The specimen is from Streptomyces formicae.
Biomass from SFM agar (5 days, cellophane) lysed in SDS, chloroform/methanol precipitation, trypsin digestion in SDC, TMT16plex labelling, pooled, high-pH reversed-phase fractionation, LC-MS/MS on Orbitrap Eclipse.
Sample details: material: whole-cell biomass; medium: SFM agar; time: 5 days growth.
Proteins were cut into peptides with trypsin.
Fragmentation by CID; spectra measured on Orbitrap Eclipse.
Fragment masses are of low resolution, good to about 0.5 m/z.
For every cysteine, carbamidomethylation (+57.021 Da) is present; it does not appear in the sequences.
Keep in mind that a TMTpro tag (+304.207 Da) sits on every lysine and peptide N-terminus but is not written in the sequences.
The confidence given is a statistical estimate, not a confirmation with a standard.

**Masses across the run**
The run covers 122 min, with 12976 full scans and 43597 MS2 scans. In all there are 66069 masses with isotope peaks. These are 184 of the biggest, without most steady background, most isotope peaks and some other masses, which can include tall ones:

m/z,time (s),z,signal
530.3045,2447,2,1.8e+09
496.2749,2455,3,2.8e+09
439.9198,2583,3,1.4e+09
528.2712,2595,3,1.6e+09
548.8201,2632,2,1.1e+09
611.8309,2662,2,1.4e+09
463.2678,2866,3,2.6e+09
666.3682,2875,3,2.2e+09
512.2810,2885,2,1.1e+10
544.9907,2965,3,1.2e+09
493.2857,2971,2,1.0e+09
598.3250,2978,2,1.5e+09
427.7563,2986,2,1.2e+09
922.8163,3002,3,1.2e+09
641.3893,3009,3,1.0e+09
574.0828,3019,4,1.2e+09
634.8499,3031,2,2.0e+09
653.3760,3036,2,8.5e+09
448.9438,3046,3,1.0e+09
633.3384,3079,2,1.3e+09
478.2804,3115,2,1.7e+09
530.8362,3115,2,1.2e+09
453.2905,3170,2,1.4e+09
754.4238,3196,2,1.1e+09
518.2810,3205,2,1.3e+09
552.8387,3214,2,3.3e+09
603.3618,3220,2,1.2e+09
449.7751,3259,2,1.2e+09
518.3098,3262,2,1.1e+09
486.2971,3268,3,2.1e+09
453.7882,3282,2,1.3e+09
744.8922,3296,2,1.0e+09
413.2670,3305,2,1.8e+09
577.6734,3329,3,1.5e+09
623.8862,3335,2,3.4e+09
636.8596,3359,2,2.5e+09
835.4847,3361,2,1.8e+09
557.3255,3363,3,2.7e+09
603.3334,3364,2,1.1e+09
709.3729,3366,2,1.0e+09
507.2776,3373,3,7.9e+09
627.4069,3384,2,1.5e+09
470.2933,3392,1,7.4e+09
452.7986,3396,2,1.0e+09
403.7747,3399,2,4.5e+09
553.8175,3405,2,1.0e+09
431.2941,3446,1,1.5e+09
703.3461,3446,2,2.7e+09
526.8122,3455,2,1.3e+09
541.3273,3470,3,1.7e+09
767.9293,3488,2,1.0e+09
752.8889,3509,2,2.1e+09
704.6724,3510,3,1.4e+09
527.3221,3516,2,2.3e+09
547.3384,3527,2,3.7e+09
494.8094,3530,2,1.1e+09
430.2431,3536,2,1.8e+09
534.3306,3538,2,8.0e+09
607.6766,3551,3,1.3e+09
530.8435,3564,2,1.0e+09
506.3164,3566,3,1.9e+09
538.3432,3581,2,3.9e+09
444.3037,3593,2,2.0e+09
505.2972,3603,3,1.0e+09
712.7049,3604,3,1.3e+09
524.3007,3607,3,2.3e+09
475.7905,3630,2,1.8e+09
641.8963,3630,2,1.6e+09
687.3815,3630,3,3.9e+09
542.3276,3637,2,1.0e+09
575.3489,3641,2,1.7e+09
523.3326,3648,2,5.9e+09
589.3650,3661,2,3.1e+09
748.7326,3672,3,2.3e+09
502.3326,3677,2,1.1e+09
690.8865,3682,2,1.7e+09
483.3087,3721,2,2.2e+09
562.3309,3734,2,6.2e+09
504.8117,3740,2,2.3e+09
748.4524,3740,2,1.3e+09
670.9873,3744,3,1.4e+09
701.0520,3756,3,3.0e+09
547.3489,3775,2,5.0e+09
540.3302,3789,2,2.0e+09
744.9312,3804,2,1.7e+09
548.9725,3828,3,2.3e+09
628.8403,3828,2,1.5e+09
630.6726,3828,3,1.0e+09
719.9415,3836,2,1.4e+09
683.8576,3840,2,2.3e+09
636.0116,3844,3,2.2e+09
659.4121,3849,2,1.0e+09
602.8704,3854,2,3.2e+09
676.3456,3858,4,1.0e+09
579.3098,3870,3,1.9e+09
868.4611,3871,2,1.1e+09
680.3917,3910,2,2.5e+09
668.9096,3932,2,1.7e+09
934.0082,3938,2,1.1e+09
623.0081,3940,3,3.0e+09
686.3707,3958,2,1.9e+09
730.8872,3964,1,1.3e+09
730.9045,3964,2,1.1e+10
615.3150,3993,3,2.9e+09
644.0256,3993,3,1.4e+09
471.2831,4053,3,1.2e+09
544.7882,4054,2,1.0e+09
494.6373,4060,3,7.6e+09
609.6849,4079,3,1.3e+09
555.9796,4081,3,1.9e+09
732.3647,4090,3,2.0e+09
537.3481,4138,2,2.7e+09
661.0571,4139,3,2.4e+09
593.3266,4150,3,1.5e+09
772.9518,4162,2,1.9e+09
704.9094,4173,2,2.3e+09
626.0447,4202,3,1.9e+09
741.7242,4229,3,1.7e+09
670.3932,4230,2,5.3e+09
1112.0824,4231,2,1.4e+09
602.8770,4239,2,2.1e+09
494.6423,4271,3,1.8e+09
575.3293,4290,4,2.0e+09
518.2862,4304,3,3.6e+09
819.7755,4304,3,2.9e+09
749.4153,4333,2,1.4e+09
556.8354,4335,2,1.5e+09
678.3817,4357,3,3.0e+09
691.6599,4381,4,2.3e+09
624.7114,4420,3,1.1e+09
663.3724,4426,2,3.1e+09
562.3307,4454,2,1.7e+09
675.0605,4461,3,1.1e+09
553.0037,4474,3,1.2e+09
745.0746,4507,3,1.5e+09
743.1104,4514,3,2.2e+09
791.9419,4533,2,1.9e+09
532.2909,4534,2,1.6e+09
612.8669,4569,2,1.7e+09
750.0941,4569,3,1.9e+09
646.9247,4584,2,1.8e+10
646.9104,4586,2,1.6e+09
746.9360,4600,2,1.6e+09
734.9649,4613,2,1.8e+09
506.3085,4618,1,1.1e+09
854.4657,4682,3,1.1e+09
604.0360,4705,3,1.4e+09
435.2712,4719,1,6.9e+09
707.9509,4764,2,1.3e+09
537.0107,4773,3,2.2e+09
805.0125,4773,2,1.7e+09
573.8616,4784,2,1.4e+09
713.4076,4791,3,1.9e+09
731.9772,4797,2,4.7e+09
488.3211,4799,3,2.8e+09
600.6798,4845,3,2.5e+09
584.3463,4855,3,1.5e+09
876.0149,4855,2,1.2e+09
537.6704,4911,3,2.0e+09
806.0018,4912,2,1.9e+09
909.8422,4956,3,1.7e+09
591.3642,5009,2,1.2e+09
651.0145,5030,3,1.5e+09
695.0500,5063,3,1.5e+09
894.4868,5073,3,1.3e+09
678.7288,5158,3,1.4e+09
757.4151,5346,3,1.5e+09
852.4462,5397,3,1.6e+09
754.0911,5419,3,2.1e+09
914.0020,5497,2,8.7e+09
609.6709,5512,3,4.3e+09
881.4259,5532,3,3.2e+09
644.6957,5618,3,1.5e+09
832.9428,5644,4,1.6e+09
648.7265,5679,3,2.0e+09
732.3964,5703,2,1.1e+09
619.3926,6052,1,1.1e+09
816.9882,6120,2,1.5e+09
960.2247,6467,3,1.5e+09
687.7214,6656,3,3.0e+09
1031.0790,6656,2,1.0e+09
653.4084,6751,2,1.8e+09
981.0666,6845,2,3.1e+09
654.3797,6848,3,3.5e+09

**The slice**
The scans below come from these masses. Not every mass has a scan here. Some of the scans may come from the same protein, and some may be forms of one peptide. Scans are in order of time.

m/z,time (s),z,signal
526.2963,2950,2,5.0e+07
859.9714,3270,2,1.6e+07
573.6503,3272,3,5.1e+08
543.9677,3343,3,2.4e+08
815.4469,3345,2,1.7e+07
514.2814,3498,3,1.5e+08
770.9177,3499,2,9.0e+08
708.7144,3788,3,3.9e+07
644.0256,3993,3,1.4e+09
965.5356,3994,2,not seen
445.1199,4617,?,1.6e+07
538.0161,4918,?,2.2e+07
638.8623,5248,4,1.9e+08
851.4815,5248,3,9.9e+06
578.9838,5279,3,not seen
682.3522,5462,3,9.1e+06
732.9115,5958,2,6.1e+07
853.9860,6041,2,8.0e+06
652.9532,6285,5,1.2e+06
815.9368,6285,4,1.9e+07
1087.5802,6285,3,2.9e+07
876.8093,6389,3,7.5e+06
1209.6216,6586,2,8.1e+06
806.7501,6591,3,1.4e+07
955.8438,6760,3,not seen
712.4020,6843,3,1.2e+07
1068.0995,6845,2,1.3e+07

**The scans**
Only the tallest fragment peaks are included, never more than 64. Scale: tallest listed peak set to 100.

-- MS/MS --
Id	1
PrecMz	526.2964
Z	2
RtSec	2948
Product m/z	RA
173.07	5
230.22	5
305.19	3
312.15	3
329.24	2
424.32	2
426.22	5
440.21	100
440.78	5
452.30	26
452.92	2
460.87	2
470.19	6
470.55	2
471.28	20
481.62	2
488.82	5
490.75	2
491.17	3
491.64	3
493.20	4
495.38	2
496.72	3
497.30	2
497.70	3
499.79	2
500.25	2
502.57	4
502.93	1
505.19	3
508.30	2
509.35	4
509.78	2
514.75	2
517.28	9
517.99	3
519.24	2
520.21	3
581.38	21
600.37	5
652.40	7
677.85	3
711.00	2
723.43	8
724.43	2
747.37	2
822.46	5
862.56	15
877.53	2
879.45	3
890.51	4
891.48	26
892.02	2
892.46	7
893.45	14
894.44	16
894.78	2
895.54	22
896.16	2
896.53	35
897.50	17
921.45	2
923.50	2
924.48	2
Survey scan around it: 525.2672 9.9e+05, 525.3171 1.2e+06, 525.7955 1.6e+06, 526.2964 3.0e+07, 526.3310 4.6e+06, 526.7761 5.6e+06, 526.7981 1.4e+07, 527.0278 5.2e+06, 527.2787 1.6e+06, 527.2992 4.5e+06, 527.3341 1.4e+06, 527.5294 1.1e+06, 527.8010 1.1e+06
Interpretation: FEAARPG
Reliability: very strong, 98%
Protein: non-specific serine/threonine protein kinase (KY5_2389c, A0A291Q7F2)
Ion assignments:
173.07	y2
312.15	y3-NH3
329.24	y3
424.32	a1
440.21	b5++
452.30	b1
471.28	y5
517.28	parent-H2O++
581.38	b2
600.37	y6
652.40	b3
723.43	b4
724.43	b4 M+1
862.56	b5-NH3
879.45	b5

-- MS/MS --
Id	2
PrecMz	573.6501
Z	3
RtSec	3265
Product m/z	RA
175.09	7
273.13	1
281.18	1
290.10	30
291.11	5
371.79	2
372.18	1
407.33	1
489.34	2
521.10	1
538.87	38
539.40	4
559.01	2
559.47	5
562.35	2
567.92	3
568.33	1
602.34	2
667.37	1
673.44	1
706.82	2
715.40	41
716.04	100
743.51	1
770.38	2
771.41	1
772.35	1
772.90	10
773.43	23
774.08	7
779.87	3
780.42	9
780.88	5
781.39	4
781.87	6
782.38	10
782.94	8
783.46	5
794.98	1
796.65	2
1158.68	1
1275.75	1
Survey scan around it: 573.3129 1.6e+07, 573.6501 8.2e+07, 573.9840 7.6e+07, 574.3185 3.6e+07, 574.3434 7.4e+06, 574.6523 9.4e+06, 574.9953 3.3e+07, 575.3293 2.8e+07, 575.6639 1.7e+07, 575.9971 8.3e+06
Interpretation: AILASATPERDDR
Reliability: very strong, 99%
Protein: non-specific serine/threonine protein kinase (KY5_2389c, A0A291Q7F2)
Ion assignments:
175.09	y1
290.10	y2
559.47	y10++
567.92	parent-H2O+++
715.40	b11++
770.38	y6-NH3
771.41	y6-NH3 M+1
772.90	b12++
1158.68	b9

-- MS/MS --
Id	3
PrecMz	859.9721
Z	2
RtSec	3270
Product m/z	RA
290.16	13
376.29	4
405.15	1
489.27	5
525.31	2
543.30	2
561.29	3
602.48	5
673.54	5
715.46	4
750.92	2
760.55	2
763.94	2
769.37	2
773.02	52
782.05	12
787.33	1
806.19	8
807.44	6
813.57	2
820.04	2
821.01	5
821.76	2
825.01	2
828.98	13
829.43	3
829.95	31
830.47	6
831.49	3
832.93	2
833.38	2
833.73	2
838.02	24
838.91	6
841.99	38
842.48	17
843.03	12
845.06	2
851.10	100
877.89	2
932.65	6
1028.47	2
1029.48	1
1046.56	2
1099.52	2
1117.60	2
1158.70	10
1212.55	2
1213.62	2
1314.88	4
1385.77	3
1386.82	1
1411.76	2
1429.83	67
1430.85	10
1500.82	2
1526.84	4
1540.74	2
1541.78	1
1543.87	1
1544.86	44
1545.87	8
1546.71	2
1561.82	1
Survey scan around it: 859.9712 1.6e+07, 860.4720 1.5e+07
The same neutral mass as scan 2, at another charge and at about the same time. The peaks in common include scan 2's b9, b11++, b12++ and y2.
Interpretation: AILASATPERDDR
Reliability: very strong, 99%
Protein: non-specific serine/threonine protein kinase (KY5_2389c, A0A291Q7F2)
Ion assignments:
290.16	y2
376.29	b1
489.27	b2
543.30	y4-H2O
561.29	y4
602.48	b3
673.54	b4
715.46	b11++
760.55	b5
769.37	y6-H2O
773.02	b12++
813.57	b6-H2O
851.10	parent-H2O++
932.65	b7
1117.60	y10
1158.70	b9
1314.88	b10
1429.83	b11
1430.85	b11 M+1
1526.84	b12-H2O
1544.86	b12
1545.87	b12 M+1

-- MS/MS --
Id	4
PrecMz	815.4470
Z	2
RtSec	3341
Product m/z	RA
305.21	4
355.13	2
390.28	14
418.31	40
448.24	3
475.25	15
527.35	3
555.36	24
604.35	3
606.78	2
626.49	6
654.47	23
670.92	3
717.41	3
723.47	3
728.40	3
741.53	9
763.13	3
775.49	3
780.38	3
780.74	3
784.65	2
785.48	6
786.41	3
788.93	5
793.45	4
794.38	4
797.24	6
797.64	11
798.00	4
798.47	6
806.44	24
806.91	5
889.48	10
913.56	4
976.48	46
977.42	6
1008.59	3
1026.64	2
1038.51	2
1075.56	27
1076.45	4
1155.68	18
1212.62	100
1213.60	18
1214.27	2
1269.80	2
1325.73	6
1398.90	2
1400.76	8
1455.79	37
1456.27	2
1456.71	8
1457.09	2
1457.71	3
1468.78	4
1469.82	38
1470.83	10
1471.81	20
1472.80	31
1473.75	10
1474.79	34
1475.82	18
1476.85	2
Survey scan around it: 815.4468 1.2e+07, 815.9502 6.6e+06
Interpretation: IHVSATLENADR
Reliability: very strong, 99%
Protein: non-specific serine/threonine protein kinase (KY5_2389c, A0A291Q7F2)
Ion assignments:
390.28	a1
418.31	b1
475.25	y4
527.35	a2
555.36	b2
604.35	y5
606.78	y11++
626.49	a3
654.47	b3
717.41	y6
723.47	b4-H2O
741.53	b4
784.65	a5
806.44	parent-H2O++
889.48	y8
913.56	b6
976.48	y9
977.42	y9 M+1
1008.59	b7-H2O
1026.64	b7
1075.56	y10
1076.45	y10 M+1
1155.68	b8
1212.62	y11
1213.60	y11 M+1
1269.80	b9
1455.79	b11

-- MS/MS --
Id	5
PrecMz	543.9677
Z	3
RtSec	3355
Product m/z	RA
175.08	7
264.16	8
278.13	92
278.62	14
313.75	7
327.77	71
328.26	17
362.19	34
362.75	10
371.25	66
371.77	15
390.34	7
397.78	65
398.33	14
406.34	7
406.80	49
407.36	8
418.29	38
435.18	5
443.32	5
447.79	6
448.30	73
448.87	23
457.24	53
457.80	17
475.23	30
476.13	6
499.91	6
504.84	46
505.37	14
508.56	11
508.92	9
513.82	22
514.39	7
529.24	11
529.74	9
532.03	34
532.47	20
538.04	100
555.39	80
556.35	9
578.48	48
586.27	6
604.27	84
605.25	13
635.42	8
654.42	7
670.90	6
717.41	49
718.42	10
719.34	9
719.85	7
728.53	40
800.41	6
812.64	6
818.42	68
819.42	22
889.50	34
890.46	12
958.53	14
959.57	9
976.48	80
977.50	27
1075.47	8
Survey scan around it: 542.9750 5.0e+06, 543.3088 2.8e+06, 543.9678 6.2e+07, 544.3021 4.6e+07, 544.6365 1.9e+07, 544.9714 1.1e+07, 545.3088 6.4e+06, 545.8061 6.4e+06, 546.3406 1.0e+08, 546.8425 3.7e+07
The same neutral mass as scan 4, in a different charge state and at about the same time. The peaks in common include that scan's b2, b3, y4, y5, y6, y8, y9 and y10.
Interpretation: IHVSATLENADR
Reliability: very strong, 99%
Protein: non-specific serine/threonine protein kinase (KY5_2389c, A0A291Q7F2)
Ion assignments:
175.08	y1
278.13	b2++
327.77	b3++
371.25	b4++
390.34	a1
406.80	b5++
418.29	b1
448.30	b6-H2O++
457.24	b6++ or y4-H2O
475.23	y4
476.13	y4 M+1
504.84	b7-H2O++
513.82	b7++
529.24	y10-H2O++
555.39	b2
556.35	b2 M+1
578.48	b8++
586.27	y5-H2O
604.27	y5
605.25	y5 M+1
635.42	b9++
654.42	b3
670.90	b10++
717.41	y6
718.42	y6 M+1
728.53	b11++
800.41	y7-H2O
812.64	b5
818.42	y7
819.42	y7 M+1
889.50	y8
890.46	y8 M+1
976.48	y9
977.50	y9 M+1
1075.47	y10

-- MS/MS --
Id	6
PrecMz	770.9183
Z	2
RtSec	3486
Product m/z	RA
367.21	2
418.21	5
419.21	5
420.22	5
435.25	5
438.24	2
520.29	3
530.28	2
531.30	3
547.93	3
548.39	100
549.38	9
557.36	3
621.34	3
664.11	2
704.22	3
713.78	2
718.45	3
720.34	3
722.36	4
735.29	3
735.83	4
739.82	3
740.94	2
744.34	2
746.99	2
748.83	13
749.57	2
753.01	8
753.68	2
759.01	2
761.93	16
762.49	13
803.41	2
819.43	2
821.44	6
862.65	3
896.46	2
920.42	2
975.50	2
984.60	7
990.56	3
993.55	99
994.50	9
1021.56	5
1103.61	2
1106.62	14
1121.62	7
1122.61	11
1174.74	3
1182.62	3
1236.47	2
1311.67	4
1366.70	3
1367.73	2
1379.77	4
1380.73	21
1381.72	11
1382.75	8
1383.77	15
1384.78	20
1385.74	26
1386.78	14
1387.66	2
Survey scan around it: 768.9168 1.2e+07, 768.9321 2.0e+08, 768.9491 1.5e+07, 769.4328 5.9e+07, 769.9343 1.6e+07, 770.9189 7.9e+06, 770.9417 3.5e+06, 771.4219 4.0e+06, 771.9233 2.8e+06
Interpretation: NTTTVGDLPYR
Reliability: very strong, 99%
Protein: non-specific serine/threonine protein kinase (KY5_2389c, A0A291Q7F2)
Ion assignments:
418.21	y3-NH3
419.21	b1
435.25	y3
520.29	b2
530.28	y4-H2O
531.30	y4-NH3
548.39	y4
549.38	y4 M+1
621.34	b3
720.34	y6
722.36	b4
761.93	parent-H2O++
803.41	b5-H2O
819.43	y7
821.44	b5
975.50	b7-H2O
993.55	b7
994.50	b7 M+1
1021.56	y9
1106.62	b8
1122.61	y10
1366.70	b10
1367.73	b10 M+1

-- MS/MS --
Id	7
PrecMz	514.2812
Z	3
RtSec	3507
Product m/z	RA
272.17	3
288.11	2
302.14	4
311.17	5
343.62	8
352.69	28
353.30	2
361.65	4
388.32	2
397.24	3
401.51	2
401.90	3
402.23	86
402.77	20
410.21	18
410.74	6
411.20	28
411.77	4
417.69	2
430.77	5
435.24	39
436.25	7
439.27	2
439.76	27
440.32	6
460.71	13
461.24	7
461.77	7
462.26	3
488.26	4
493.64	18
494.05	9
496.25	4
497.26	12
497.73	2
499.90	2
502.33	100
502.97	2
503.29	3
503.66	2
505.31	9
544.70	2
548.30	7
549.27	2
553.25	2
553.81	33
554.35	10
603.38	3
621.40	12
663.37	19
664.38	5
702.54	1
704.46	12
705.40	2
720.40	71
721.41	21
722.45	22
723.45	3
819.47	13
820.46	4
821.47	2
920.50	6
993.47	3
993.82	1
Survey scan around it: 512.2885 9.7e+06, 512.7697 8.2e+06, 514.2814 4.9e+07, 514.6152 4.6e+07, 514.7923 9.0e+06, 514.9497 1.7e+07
The same neutral mass as scan 6, at another charge and at about the same time. Recurring here: that scan's b3, b4, b7, y3, y4, y6 and y7.
Interpretation: NTTTVGDLPYR
Reliability: very strong, 99%
Protein: non-specific serine/threonine protein kinase (KY5_2389c, A0A291Q7F2)
Ion assignments:
402.23	b5-H2O++
410.21	y7++
411.20	b5++
430.77	b6-H2O++
435.24	y3
436.25	y3 M+1
439.76	b6++
460.71	y8++
488.26	b7-H2O++
497.26	b7++
502.33	b2-H2O or y9-H2O++
548.30	y4
549.27	y4 M+1
553.81	b8++
603.38	b3-H2O
621.40	b3
663.37	y5
664.38	y5 M+1
704.46	b4-H2O
705.40	b4-H2O M+1
720.40	y6
721.41	y6 M+1
722.45	b4
723.45	b4 M+1
819.47	y7
820.46	y7 M+1
920.50	y8
993.47	b7

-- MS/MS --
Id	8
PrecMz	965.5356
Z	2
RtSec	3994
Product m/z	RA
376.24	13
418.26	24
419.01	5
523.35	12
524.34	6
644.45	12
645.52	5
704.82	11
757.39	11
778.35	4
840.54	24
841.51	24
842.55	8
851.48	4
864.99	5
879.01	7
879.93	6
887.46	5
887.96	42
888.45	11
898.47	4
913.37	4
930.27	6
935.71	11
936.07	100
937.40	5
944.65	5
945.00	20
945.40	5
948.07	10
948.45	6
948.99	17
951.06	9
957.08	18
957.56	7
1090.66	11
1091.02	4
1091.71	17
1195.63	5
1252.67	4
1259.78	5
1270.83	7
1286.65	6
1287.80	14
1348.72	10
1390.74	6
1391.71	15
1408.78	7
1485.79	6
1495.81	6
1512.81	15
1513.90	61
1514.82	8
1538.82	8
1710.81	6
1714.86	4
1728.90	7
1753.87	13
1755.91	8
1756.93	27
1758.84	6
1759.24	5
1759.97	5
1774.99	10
Interpretation: AFPVSQRPVPEGWR
Reliability: strong, 90%
Protein: non-specific serine/threonine protein kinase (KY5_2389c, A0A291Q7F2)
Ion assignments:
376.24	b1
418.26	y3
523.35	b2
644.45	y5
645.52	y5 M+1
704.82	y12++
840.54	y7
1090.66	b7
1286.65	b9
1390.74	y12-NH3
1495.81	b11-NH3
1512.81	b11
1755.91	b13

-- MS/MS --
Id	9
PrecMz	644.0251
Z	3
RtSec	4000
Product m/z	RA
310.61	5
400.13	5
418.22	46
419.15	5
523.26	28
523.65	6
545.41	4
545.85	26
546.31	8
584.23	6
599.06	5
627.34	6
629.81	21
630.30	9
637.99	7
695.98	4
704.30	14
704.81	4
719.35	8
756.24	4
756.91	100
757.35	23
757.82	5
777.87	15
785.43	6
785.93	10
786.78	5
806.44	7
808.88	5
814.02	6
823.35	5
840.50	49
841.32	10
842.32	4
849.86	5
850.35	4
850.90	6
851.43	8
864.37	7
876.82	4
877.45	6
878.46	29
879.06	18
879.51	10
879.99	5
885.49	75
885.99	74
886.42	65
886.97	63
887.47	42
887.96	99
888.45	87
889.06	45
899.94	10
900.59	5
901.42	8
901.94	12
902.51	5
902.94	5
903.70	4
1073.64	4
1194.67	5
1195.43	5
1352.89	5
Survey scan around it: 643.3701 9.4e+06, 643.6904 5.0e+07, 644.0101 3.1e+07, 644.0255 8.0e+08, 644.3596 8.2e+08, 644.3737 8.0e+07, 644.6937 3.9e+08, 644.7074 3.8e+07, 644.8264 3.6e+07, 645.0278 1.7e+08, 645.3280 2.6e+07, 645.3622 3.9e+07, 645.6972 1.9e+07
Same neutral mass as scan 8, at another charge and at about the same time. Shared peaks include that scan's b2, y3 and y7.
Interpretation: AFPVSQRPVPEGWR
Reliability: very strong, 99%
Protein: non-specific serine/threonine protein kinase (KY5_2389c, A0A291Q7F2)
Ion assignments:
400.13	y3-H2O
418.22	y3
419.15	y3 M+1
523.26	b2
545.85	b7++
627.34	y5-NH3
704.30	y12++
719.35	b4
756.91	b11++
777.87	y13++
785.93	b12++
806.44	b5
840.50	y7
841.32	y7 M+1
878.46	b13++
1073.64	b7-NH3

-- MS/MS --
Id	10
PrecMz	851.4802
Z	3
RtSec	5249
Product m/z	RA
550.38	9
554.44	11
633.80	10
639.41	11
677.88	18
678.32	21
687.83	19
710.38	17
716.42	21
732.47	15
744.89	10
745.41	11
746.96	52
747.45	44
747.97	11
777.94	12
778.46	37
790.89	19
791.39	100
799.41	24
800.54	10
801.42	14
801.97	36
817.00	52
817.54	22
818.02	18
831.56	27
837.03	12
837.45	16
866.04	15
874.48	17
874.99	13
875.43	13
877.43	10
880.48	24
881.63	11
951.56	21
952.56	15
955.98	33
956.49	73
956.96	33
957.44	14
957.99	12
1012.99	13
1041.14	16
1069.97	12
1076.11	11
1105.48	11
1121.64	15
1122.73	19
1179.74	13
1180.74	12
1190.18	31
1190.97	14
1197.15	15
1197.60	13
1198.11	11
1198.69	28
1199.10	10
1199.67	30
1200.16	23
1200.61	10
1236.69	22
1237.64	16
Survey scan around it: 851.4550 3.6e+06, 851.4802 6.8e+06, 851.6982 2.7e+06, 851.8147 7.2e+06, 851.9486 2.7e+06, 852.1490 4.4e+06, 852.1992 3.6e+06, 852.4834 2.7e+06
Interpretation: PAPAGTPLGLHDGLAGIAHVLDR
Reliability: very strong, 99%
Protein: non-specific serine/threonine protein kinase (KY5_2389c, A0A291Q7F2)
Ion assignments:
639.41	y5
710.38	y6
716.42	b12++
744.89	b13++
799.41	b6
800.54	b6 M+1
801.42	b14++
837.03	b15++
877.43	y17++
880.48	y8
881.63	y8 M+1
951.56	y9
952.56	y9 M+1
956.49	y19++
1121.64	y11
1179.74	b10
1180.74	b10 M+1
1236.69	y12
1237.64	y12 M+1

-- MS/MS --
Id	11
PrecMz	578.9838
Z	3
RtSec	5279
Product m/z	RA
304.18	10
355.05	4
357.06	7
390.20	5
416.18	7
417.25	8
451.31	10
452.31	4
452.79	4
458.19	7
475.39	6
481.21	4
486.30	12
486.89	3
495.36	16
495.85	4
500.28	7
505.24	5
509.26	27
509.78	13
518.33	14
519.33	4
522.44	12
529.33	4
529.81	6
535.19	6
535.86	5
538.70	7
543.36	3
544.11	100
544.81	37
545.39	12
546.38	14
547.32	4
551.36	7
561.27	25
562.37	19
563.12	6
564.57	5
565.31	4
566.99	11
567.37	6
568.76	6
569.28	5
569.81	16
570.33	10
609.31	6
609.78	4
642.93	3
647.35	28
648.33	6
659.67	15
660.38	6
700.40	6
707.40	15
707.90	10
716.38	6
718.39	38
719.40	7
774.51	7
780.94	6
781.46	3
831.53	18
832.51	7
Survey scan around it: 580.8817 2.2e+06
Interpretation: AVALDGWAETLER
Reliability: very strong, 99%
Protein: DUF2797 domain-containing protein (KY5_3943c, A0A291QB81)
Ion assignments:
304.18	y2
417.25	y3
452.79	y7++
475.39	b2
509.26	b7++
518.33	y4
519.33	y4 M+1
544.81	b8++
546.38	b3
547.32	b3 M+1
647.35	y5
648.33	y5 M+1
707.40	b11-H2O++
718.39	y6
719.40	y6 M+1
774.51	b5
831.53	b6
832.51	b6 M+1

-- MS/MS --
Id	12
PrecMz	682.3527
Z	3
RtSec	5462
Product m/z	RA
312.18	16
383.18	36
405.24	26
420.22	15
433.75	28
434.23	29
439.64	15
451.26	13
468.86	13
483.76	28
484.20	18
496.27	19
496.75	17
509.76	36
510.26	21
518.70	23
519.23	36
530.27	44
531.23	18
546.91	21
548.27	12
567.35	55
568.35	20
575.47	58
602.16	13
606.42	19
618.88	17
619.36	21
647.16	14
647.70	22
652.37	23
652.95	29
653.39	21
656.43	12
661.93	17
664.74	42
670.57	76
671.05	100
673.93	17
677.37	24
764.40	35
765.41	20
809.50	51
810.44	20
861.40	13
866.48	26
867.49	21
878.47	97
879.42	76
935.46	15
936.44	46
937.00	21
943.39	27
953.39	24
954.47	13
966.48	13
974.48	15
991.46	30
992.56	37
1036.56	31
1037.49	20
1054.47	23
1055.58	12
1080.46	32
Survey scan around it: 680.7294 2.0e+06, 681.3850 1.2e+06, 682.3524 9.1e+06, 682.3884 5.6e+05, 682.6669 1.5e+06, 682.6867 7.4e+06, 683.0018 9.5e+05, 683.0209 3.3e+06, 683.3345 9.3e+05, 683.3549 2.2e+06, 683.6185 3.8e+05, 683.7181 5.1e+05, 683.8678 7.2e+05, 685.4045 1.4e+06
Interpretation: DFLEGSTLNSFFAHR
Reliability: very strong, 99%
Protein: non-specific serine/threonine protein kinase (KY5_2389c, A0A291Q7F2)
Ion assignments:
312.18	y2
383.18	y3
420.22	b1
439.64	y7++
496.27	y8++
530.27	y4
531.23	y4 M+1
546.91	y9++
567.35	b2
568.35	b2 M+1
575.47	b8-H2O++
618.88	y11++
652.37	a3
677.37	y5
764.40	y6
765.41	y6 M+1
809.50	b4
810.44	b4 M+1
861.40	y7-NH3
866.48	b5
878.47	y7
935.46	b6-H2O
936.44	b14++
974.48	y8-NH3
991.46	y8
1054.47	b7
1055.58	b7 M+1

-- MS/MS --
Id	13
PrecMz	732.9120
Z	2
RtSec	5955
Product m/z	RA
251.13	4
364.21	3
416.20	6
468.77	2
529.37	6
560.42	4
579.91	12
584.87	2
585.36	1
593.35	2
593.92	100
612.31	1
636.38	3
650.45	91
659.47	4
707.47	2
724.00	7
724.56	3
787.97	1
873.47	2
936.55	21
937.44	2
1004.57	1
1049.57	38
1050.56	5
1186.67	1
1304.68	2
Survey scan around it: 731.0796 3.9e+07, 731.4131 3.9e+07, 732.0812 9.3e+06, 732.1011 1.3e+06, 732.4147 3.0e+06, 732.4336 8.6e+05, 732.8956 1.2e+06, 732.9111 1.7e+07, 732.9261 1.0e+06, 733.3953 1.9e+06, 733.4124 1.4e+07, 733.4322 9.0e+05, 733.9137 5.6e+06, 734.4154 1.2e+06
Interpretation: GVVFNDLHLF
Reliability: very strong, 99%
Protein: non-specific serine/threonine protein kinase (KY5_2389c, A0A291Q7F2)
Ion assignments:
416.20	y3
529.37	y4
560.42	b3
584.87	b8-H2O++
593.92	b8++
650.45	b9++
707.47	b4
724.00	parent-H2O++
936.55	b6
937.44	b6 M+1
1004.57	y8
1049.57	b7
1050.56	b7 M+1
1186.67	b8

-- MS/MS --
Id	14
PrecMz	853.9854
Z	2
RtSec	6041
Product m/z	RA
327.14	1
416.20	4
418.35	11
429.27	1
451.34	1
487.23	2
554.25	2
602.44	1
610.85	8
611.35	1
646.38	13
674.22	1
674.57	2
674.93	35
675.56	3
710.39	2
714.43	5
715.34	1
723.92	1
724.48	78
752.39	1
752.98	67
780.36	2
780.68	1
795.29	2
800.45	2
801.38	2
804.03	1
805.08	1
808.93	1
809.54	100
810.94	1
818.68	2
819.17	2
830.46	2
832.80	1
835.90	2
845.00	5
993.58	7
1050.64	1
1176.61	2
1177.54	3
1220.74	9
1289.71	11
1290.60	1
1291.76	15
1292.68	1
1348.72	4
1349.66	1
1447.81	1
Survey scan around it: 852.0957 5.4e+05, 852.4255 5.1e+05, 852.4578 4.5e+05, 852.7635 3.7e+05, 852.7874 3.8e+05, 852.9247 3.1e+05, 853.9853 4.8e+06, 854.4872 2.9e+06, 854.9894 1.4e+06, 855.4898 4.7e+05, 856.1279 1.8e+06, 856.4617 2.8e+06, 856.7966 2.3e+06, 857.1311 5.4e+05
Interpretation: LPSDLYGGLAGVGLA
Reliability: strong, 90%
Protein: non-specific serine/threonine protein kinase (KY5_2389c, A0A291Q7F2)
Ion assignments:
416.20	y5
418.35	b1
487.23	y6
714.43	y9
715.34	y9 M+1
830.46	b5
845.00	parent-H2O++
993.58	b6
1050.64	b7
1220.74	b9
1289.71	y14
1290.60	y14 M+1
1291.76	b10
1292.68	b10 M+1
1348.72	b11
1349.66	b11 M+1
1447.81	b12

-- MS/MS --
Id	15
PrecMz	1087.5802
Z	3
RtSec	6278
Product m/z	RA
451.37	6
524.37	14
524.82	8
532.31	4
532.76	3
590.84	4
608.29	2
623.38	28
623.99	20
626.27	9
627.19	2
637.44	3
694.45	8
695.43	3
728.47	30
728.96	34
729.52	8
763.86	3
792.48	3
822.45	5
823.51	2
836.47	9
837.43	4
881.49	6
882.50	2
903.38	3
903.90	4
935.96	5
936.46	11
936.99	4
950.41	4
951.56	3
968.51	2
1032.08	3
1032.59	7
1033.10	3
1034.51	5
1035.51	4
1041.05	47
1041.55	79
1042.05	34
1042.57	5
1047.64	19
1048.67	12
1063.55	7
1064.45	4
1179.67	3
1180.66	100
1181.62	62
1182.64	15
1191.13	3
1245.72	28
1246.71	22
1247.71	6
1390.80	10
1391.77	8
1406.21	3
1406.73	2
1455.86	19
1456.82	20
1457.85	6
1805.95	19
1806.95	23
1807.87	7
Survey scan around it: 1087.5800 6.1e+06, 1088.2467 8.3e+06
Interpretation: AGDWFSLVPIGDDGAPLPTPQQGWK
Reliability: very strong, 99%
Protein: non-specific serine/threonine protein kinase (KY5_2389c, A0A291Q7F2)
Ion assignments:
451.37	y1
524.37	y6++
623.38	y8++
637.44	y2
694.45	y3
695.43	y3 M+1
728.47	y10++
792.48	y12++
822.45	y4
823.51	y4 M+1
881.49	b5
882.50	b5 M+1
936.46	y15++
968.51	b6
1032.08	y17-H2O++
1041.55	y17++
1047.64	y6
1048.67	y6 M+1
1063.55	b7-H2O
1064.45	b7-H2O M+1
1180.66	b8
1181.62	b8 M+1
1191.13	y20++
1245.72	y8
1246.71	y8 M+1
1390.80	b10
1391.77	b10 M+1
1455.86	y10
1456.82	y10 M+1
1805.95	b15
1806.95	b15 M+1

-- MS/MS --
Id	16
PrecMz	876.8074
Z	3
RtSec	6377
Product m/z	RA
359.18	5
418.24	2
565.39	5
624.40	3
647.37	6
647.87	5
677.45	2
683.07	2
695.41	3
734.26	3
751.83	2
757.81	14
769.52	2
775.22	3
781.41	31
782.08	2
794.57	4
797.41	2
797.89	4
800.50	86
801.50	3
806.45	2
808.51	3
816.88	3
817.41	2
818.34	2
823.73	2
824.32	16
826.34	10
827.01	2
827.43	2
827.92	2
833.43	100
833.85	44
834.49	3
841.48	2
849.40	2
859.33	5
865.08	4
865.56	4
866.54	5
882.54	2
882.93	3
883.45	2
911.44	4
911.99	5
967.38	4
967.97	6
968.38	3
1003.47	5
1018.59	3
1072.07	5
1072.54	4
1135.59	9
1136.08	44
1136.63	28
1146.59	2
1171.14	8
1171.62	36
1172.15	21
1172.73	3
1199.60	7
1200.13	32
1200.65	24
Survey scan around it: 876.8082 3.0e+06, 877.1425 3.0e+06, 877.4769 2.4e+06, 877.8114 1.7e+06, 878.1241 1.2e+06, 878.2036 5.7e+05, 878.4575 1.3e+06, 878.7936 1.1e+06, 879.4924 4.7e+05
Interpretation: LFPGDIAQFADGGGLGLAHGAAGVL
Reliability: strong, 90%
Protein: non-specific serine/threonine protein kinase (KY5_2389c, A0A291Q7F2)
Ion assignments:
359.18	y4
418.24	b1
565.39	b2
624.40	y7
695.41	y8
808.51	y9
826.34	b14++
841.48	y19++
865.56	y10
1018.59	b7
1136.08	b21++
1146.59	b8
1171.14	b22++
1200.13	b23++

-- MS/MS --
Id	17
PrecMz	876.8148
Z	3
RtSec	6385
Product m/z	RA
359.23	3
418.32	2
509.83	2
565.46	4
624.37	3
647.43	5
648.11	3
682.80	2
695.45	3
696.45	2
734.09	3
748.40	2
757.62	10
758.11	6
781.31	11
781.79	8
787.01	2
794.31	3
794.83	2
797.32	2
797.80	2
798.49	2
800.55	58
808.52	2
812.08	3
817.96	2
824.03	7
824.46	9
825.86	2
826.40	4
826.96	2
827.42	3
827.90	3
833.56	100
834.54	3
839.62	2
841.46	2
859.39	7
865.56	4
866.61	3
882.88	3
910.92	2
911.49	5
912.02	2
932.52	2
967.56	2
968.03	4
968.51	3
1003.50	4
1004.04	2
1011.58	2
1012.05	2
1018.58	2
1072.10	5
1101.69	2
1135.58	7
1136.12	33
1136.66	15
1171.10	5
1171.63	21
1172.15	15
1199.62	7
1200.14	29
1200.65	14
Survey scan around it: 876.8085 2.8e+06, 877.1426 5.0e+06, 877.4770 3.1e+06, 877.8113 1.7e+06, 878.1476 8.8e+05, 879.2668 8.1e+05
The same precursor as scan 16 and at about the same time. Recurring here: scan 16's b2, b22++, y4, y7, y8, y10 and y19++.
Interpretation: LFPGDIAQFADGGGLGLAHGAAGVL
Reliability: strong, 90%
Protein: non-specific serine/threonine protein kinase (KY5_2389c, A0A291Q7F2)
Ion assignments:
359.23	y4
565.46	b2
624.37	y7
695.45	y8
841.46	y19++
865.56	y10
866.61	y10 M+1
967.56	b17++
1135.58	b21++
1171.10	b22++
1199.62	b23++

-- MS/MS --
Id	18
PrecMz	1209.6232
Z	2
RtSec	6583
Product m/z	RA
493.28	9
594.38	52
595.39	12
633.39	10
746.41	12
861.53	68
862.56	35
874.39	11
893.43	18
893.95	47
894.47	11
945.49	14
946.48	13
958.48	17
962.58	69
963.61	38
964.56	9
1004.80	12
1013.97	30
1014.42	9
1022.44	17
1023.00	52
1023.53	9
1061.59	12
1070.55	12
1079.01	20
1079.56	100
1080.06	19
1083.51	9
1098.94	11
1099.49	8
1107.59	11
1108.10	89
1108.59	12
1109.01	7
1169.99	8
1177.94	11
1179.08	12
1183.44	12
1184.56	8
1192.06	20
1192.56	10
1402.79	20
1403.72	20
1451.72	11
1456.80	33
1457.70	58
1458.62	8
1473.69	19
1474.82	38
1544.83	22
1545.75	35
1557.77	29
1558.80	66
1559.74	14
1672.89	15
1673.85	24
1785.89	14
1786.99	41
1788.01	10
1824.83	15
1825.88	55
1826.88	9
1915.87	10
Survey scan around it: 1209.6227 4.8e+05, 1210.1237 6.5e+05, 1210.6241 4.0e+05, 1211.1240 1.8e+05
Interpretation: STTPGITPEDVAAQIEELGW
Reliability: strong, 90%
Protein: non-specific serine/threonine protein kinase (KY5_2389c, A0A291Q7F2)
Ion assignments:
493.28	b2
594.38	b3
595.39	b3 M+1
633.39	y5
746.41	y6
861.53	b6
862.56	b6 M+1
874.39	y7
945.49	y8
962.58	b7
963.61	b7 M+1
1402.79	b11
1403.72	b11 M+1
1456.80	y13
1473.69	b12
1544.83	b13
1557.77	y14
1672.89	b14
1785.89	b15
1824.83	y17

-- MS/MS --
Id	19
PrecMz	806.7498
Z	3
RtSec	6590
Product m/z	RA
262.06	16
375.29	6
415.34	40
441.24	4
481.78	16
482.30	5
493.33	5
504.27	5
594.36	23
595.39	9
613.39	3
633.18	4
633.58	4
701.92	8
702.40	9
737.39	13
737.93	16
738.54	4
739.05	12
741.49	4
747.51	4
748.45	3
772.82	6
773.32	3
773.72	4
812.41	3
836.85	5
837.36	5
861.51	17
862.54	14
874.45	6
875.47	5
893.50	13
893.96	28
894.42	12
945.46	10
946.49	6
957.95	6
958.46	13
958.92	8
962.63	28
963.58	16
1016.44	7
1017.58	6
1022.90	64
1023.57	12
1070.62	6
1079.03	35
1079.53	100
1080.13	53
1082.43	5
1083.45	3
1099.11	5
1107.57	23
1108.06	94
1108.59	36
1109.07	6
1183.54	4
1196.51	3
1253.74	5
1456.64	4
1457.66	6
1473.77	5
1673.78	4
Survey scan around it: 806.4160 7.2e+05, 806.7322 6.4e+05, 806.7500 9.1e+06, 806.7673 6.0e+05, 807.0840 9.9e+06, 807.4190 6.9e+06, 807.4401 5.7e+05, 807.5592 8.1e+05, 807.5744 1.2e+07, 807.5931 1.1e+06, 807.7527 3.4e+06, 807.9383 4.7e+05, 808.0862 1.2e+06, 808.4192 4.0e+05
Same neutral mass as scan 18, in a different charge state and at about the same time. Recurring here: that scan's b3, b6, b7, b12, y5, y7, y8 and y13.
Interpretation: STTPGITPEDVAAQIEELGW
Reliability: strong, 90%
Protein: non-specific serine/threonine protein kinase (KY5_2389c, A0A291Q7F2)
Ion assignments:
262.06	y2
375.29	y3
481.78	b7++
493.33	b2
504.27	y4
594.36	b3
595.39	b3 M+1
633.18	y5
701.92	b11++
737.39	b12++
748.45	b5
772.82	b13++
836.85	b14++
861.51	b6
874.45	y7
893.96	b15++
945.46	y8
946.49	y8 M+1
958.46	b16++
962.63	b7
963.58	b7 M+1
1016.44	y9
1017.58	y9 M+1
1022.90	b17++
1079.53	b18++
1108.06	b19++
1456.64	y13
1473.77	b12

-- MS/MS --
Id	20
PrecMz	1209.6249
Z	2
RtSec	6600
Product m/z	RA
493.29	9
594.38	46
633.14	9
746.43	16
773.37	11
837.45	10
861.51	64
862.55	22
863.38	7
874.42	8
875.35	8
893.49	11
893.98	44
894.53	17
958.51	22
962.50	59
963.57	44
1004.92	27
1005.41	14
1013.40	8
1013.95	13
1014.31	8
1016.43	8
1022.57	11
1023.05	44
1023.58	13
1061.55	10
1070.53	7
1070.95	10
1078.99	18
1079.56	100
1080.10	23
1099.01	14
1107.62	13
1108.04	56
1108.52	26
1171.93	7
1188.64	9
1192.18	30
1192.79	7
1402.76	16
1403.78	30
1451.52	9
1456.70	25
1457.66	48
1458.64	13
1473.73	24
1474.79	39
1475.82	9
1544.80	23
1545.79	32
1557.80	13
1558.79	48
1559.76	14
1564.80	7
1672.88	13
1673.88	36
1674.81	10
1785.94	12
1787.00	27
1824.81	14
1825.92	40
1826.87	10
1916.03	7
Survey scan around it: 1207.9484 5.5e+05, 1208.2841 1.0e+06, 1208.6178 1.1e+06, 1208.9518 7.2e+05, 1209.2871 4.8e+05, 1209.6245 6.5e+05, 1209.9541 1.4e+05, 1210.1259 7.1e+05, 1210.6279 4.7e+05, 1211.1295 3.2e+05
The same precursor as scan 18 and at about the same time. Recurring here: that scan's b13, b14, b15, y6, y7, y13, y14 and y17.
Interpretation: STTPGITPEDVAAQIEELGW
Reliability: very strong, 99%
Protein: non-specific serine/threonine protein kinase (KY5_2389c, A0A291Q7F2)
Ion assignments:
493.29	b2
594.38	b3
746.43	y6
861.51	b6
862.55	b6 M+1
874.42	y7
962.50	b7
963.57	b7 M+1
1016.43	y9
1188.64	b9
1402.76	b11
1456.70	y13
1473.73	b12
1544.80	b13
1557.80	y14
1672.88	b14
1785.94	b15
1824.81	y17

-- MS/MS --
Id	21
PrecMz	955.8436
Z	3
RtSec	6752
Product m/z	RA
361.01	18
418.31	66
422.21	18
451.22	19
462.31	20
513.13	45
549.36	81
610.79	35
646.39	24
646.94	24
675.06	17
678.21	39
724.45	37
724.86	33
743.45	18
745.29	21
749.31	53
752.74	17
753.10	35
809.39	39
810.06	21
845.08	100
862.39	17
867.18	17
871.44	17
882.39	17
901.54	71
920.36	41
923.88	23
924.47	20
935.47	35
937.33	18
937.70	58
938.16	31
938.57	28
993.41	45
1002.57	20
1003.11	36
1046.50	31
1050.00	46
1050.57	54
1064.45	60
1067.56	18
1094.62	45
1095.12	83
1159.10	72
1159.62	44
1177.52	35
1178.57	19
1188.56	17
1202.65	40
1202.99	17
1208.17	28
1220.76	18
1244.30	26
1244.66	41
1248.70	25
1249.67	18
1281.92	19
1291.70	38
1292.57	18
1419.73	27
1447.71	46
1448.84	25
Against scan 14, the neutral mass is about 1158.55 Da heavier. Recurring here: that scan's b1, b7, b9, b10 and b12.
Interpretation: LPSDLYGGLAGVGLALDSLAESTGER
Reliability: very strong, 99%
Protein: non-specific serine/threonine protein kinase (KY5_2389c, A0A291Q7F2)
Ion assignments:
361.01	y3
418.31	b1
462.31	y4
549.36	y5
646.39	b10++
675.06	b11++
678.21	y6
749.31	y7
753.10	b13++
809.39	b14++
845.08	b15++
862.39	y8
871.44	y18-NH3++ or y18-H2O++
901.54	b16++
937.33	y20++
993.41	b6 or b18-H2O++
1002.57	b18++
1050.57	b7
1064.45	y10
1094.62	b20++
1159.10	b21++
1177.52	y11
1178.57	y11 M+1
1202.99	b22++
1220.76	b9
1244.30	b23-H2O++
1248.70	y12
1249.67	y12 M+1
1281.92	b24++
1291.70	b10
1292.57	b10 M+1
1447.71	b12
1448.84	b12 M+1

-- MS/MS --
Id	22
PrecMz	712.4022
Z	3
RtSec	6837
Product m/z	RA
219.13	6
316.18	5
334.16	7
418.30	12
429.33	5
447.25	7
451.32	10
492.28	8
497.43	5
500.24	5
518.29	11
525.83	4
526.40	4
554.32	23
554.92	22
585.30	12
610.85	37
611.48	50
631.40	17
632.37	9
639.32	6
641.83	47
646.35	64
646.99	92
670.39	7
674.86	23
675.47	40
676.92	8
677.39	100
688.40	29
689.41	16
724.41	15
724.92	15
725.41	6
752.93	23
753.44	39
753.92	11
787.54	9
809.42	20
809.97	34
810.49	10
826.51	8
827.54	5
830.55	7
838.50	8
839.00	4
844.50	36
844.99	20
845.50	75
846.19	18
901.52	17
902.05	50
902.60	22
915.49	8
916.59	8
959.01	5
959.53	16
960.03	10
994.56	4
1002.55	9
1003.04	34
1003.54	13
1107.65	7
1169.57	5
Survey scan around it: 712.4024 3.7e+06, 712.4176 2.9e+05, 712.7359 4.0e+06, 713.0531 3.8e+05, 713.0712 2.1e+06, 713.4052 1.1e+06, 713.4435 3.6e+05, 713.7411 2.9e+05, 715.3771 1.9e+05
Compared with scan 14, the neutral mass is about 428.23 Da heavier. The peaks in common include that scan's b1 and b5. Moved by the same mass: scan 14's y5 to 844.50 (y9 here), y6 to 915.49 (y10 here).
Interpretation: LPSDLYGGLAGVGLALDSL
Reliability: strong, 90%
Protein: non-specific serine/threonine protein kinase (KY5_2389c, A0A291Q7F2)
Ion assignments:
219.13	y2
316.18	y3-H2O
334.16	y3
418.30	b1
429.33	y4-H2O
447.25	y4
500.24	y5-H2O
518.29	y5
610.85	b9++
631.40	y6
632.37	y6 M+1
646.35	b10++
670.39	y7-H2O
674.86	b11++
688.40	y7
689.41	y7 M+1
724.41	b12++
752.93	b13++
787.54	y8
809.42	b14++
826.51	y9-H2O
830.55	b5
844.50	y9
844.99	b15++
901.52	b16++
915.49	y10
959.53	b17++
1003.04	b18++
1107.65	b8

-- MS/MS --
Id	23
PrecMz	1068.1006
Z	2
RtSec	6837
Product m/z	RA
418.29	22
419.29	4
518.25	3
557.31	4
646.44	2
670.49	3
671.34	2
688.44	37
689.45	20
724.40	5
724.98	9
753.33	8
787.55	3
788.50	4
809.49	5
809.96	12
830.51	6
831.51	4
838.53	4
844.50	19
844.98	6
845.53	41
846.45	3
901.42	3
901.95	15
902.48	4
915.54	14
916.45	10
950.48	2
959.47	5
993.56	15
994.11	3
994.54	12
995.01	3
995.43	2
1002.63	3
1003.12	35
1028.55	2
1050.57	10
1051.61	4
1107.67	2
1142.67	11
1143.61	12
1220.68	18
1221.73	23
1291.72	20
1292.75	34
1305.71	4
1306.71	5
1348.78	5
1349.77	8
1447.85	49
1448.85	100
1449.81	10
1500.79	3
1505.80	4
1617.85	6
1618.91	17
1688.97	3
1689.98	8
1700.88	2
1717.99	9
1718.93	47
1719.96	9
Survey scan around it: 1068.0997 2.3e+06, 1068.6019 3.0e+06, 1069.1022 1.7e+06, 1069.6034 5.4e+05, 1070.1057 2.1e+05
The same neutral mass as scan 22, in a different charge state and at about the same time. Shared peaks include that scan's b1, b5, b8, y5, y7, y8, y9 and y10.
Interpretation: LPSDLYGGLAGVGLALDSL
Reliability: very strong, 99%
Protein: non-specific serine/threonine protein kinase (KY5_2389c, A0A291Q7F2)
Ion assignments:
418.29	b1
419.29	b1 M+1
518.25	y5
670.49	y7-H2O
688.44	y7
787.55	y8
830.51	b5
831.51	b5 M+1
844.50	y9
915.54	y10
916.45	y10 M+1
993.56	b6
1028.55	y11
1050.57	b7
1051.61	b7 M+1
1107.67	b8
1142.67	y13
1220.68	b9
1291.72	b10
1305.71	y14
1348.78	b11
1447.85	b12
1617.85	b14
1688.97	b15
1717.99	y18

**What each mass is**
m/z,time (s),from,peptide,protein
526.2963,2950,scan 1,FEAARPG,non-specific serine/threonine protein kinase (A0A291Q7F2)
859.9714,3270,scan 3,AILASATPERDDR,non-specific serine/threonine protein kinase (A0A291Q7F2)
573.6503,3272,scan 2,AILASATPERDDR,non-specific serine/threonine protein kinase (A0A291Q7F2)
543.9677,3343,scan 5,IHVSATLENADR,non-specific serine/threonine protein kinase (A0A291Q7F2)
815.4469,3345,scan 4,IHVSATLENADR,non-specific serine/threonine protein kinase (A0A291Q7F2)
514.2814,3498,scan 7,NTTTVGDLPYR,non-specific serine/threonine protein kinase (A0A291Q7F2)
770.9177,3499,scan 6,NTTTVGDLPYR,non-specific serine/threonine protein kinase (A0A291Q7F2)
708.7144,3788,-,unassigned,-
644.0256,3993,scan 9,AFPVSQRPVPEGWR,non-specific serine/threonine protein kinase (A0A291Q7F2)
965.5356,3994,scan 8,AFPVSQRPVPEGWR,non-specific serine/threonine protein kinase (A0A291Q7F2)
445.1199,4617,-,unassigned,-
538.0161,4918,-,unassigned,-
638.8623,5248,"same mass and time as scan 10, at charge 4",PAPAGTPLGLHDGLAGIAHVLDR,non-specific serine/threonine protein kinase (A0A291Q7F2)
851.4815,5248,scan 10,PAPAGTPLGLHDGLAGIAHVLDR,non-specific serine/threonine protein kinase (A0A291Q7F2)
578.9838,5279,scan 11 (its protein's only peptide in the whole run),AVALDGWAETLER,DUF2797 domain-containing protein (A0A291QB81) (rests on one peptide)
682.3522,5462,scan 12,DFLEGSTLNSFFAHR,non-specific serine/threonine protein kinase (A0A291Q7F2)
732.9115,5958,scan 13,GVVFNDLHLF,non-specific serine/threonine protein kinase (A0A291Q7F2)
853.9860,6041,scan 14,LPSDLYGGLAGVGLA,non-specific serine/threonine protein kinase (A0A291Q7F2)
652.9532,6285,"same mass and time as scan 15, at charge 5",AGDWFSLVPIGDDGAPLPTPQQGWK,non-specific serine/threonine protein kinase (A0A291Q7F2)
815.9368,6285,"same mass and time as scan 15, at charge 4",AGDWFSLVPIGDDGAPLPTPQQGWK,non-specific serine/threonine protein kinase (A0A291Q7F2)
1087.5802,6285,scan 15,AGDWFSLVPIGDDGAPLPTPQQGWK,non-specific serine/threonine protein kinase (A0A291Q7F2)
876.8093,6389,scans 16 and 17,LFPGDIAQFADGGGLGLAHGAAGVL,non-specific serine/threonine protein kinase (A0A291Q7F2)
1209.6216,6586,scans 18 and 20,STTPGITPEDVAAQIEELGW,non-specific serine/threonine protein kinase (A0A291Q7F2)
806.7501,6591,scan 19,STTPGITPEDVAAQIEELGW,non-specific serine/threonine protein kinase (A0A291Q7F2)
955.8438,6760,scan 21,LPSDLYGGLAGVGLALDSLAESTGER,non-specific serine/threonine protein kinase (A0A291Q7F2)
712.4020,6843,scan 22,LPSDLYGGLAGVGLALDSL,non-specific serine/threonine protein kinase (A0A291Q7F2)
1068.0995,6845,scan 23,LPSDLYGGLAGVGLALDSL,non-specific serine/threonine protein kinase (A0A291Q7F2)

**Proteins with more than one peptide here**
- Scans 1, 2, 3, 4, 5, 6, 7, 8, 9, 10, 12, 13, 14, 15, 16, 17, 18, 19, 20, 21, 22 and 23: 14 peptides of non-specific serine/threonine protein kinase (KY5_2389c, A0A291Q7F2). These scans cover residues 33-46, 50-86, 227-237, 318-332, 370-379, 548-585, 609-631, 653-678, 792-798 and 827-846 of its 910 residues.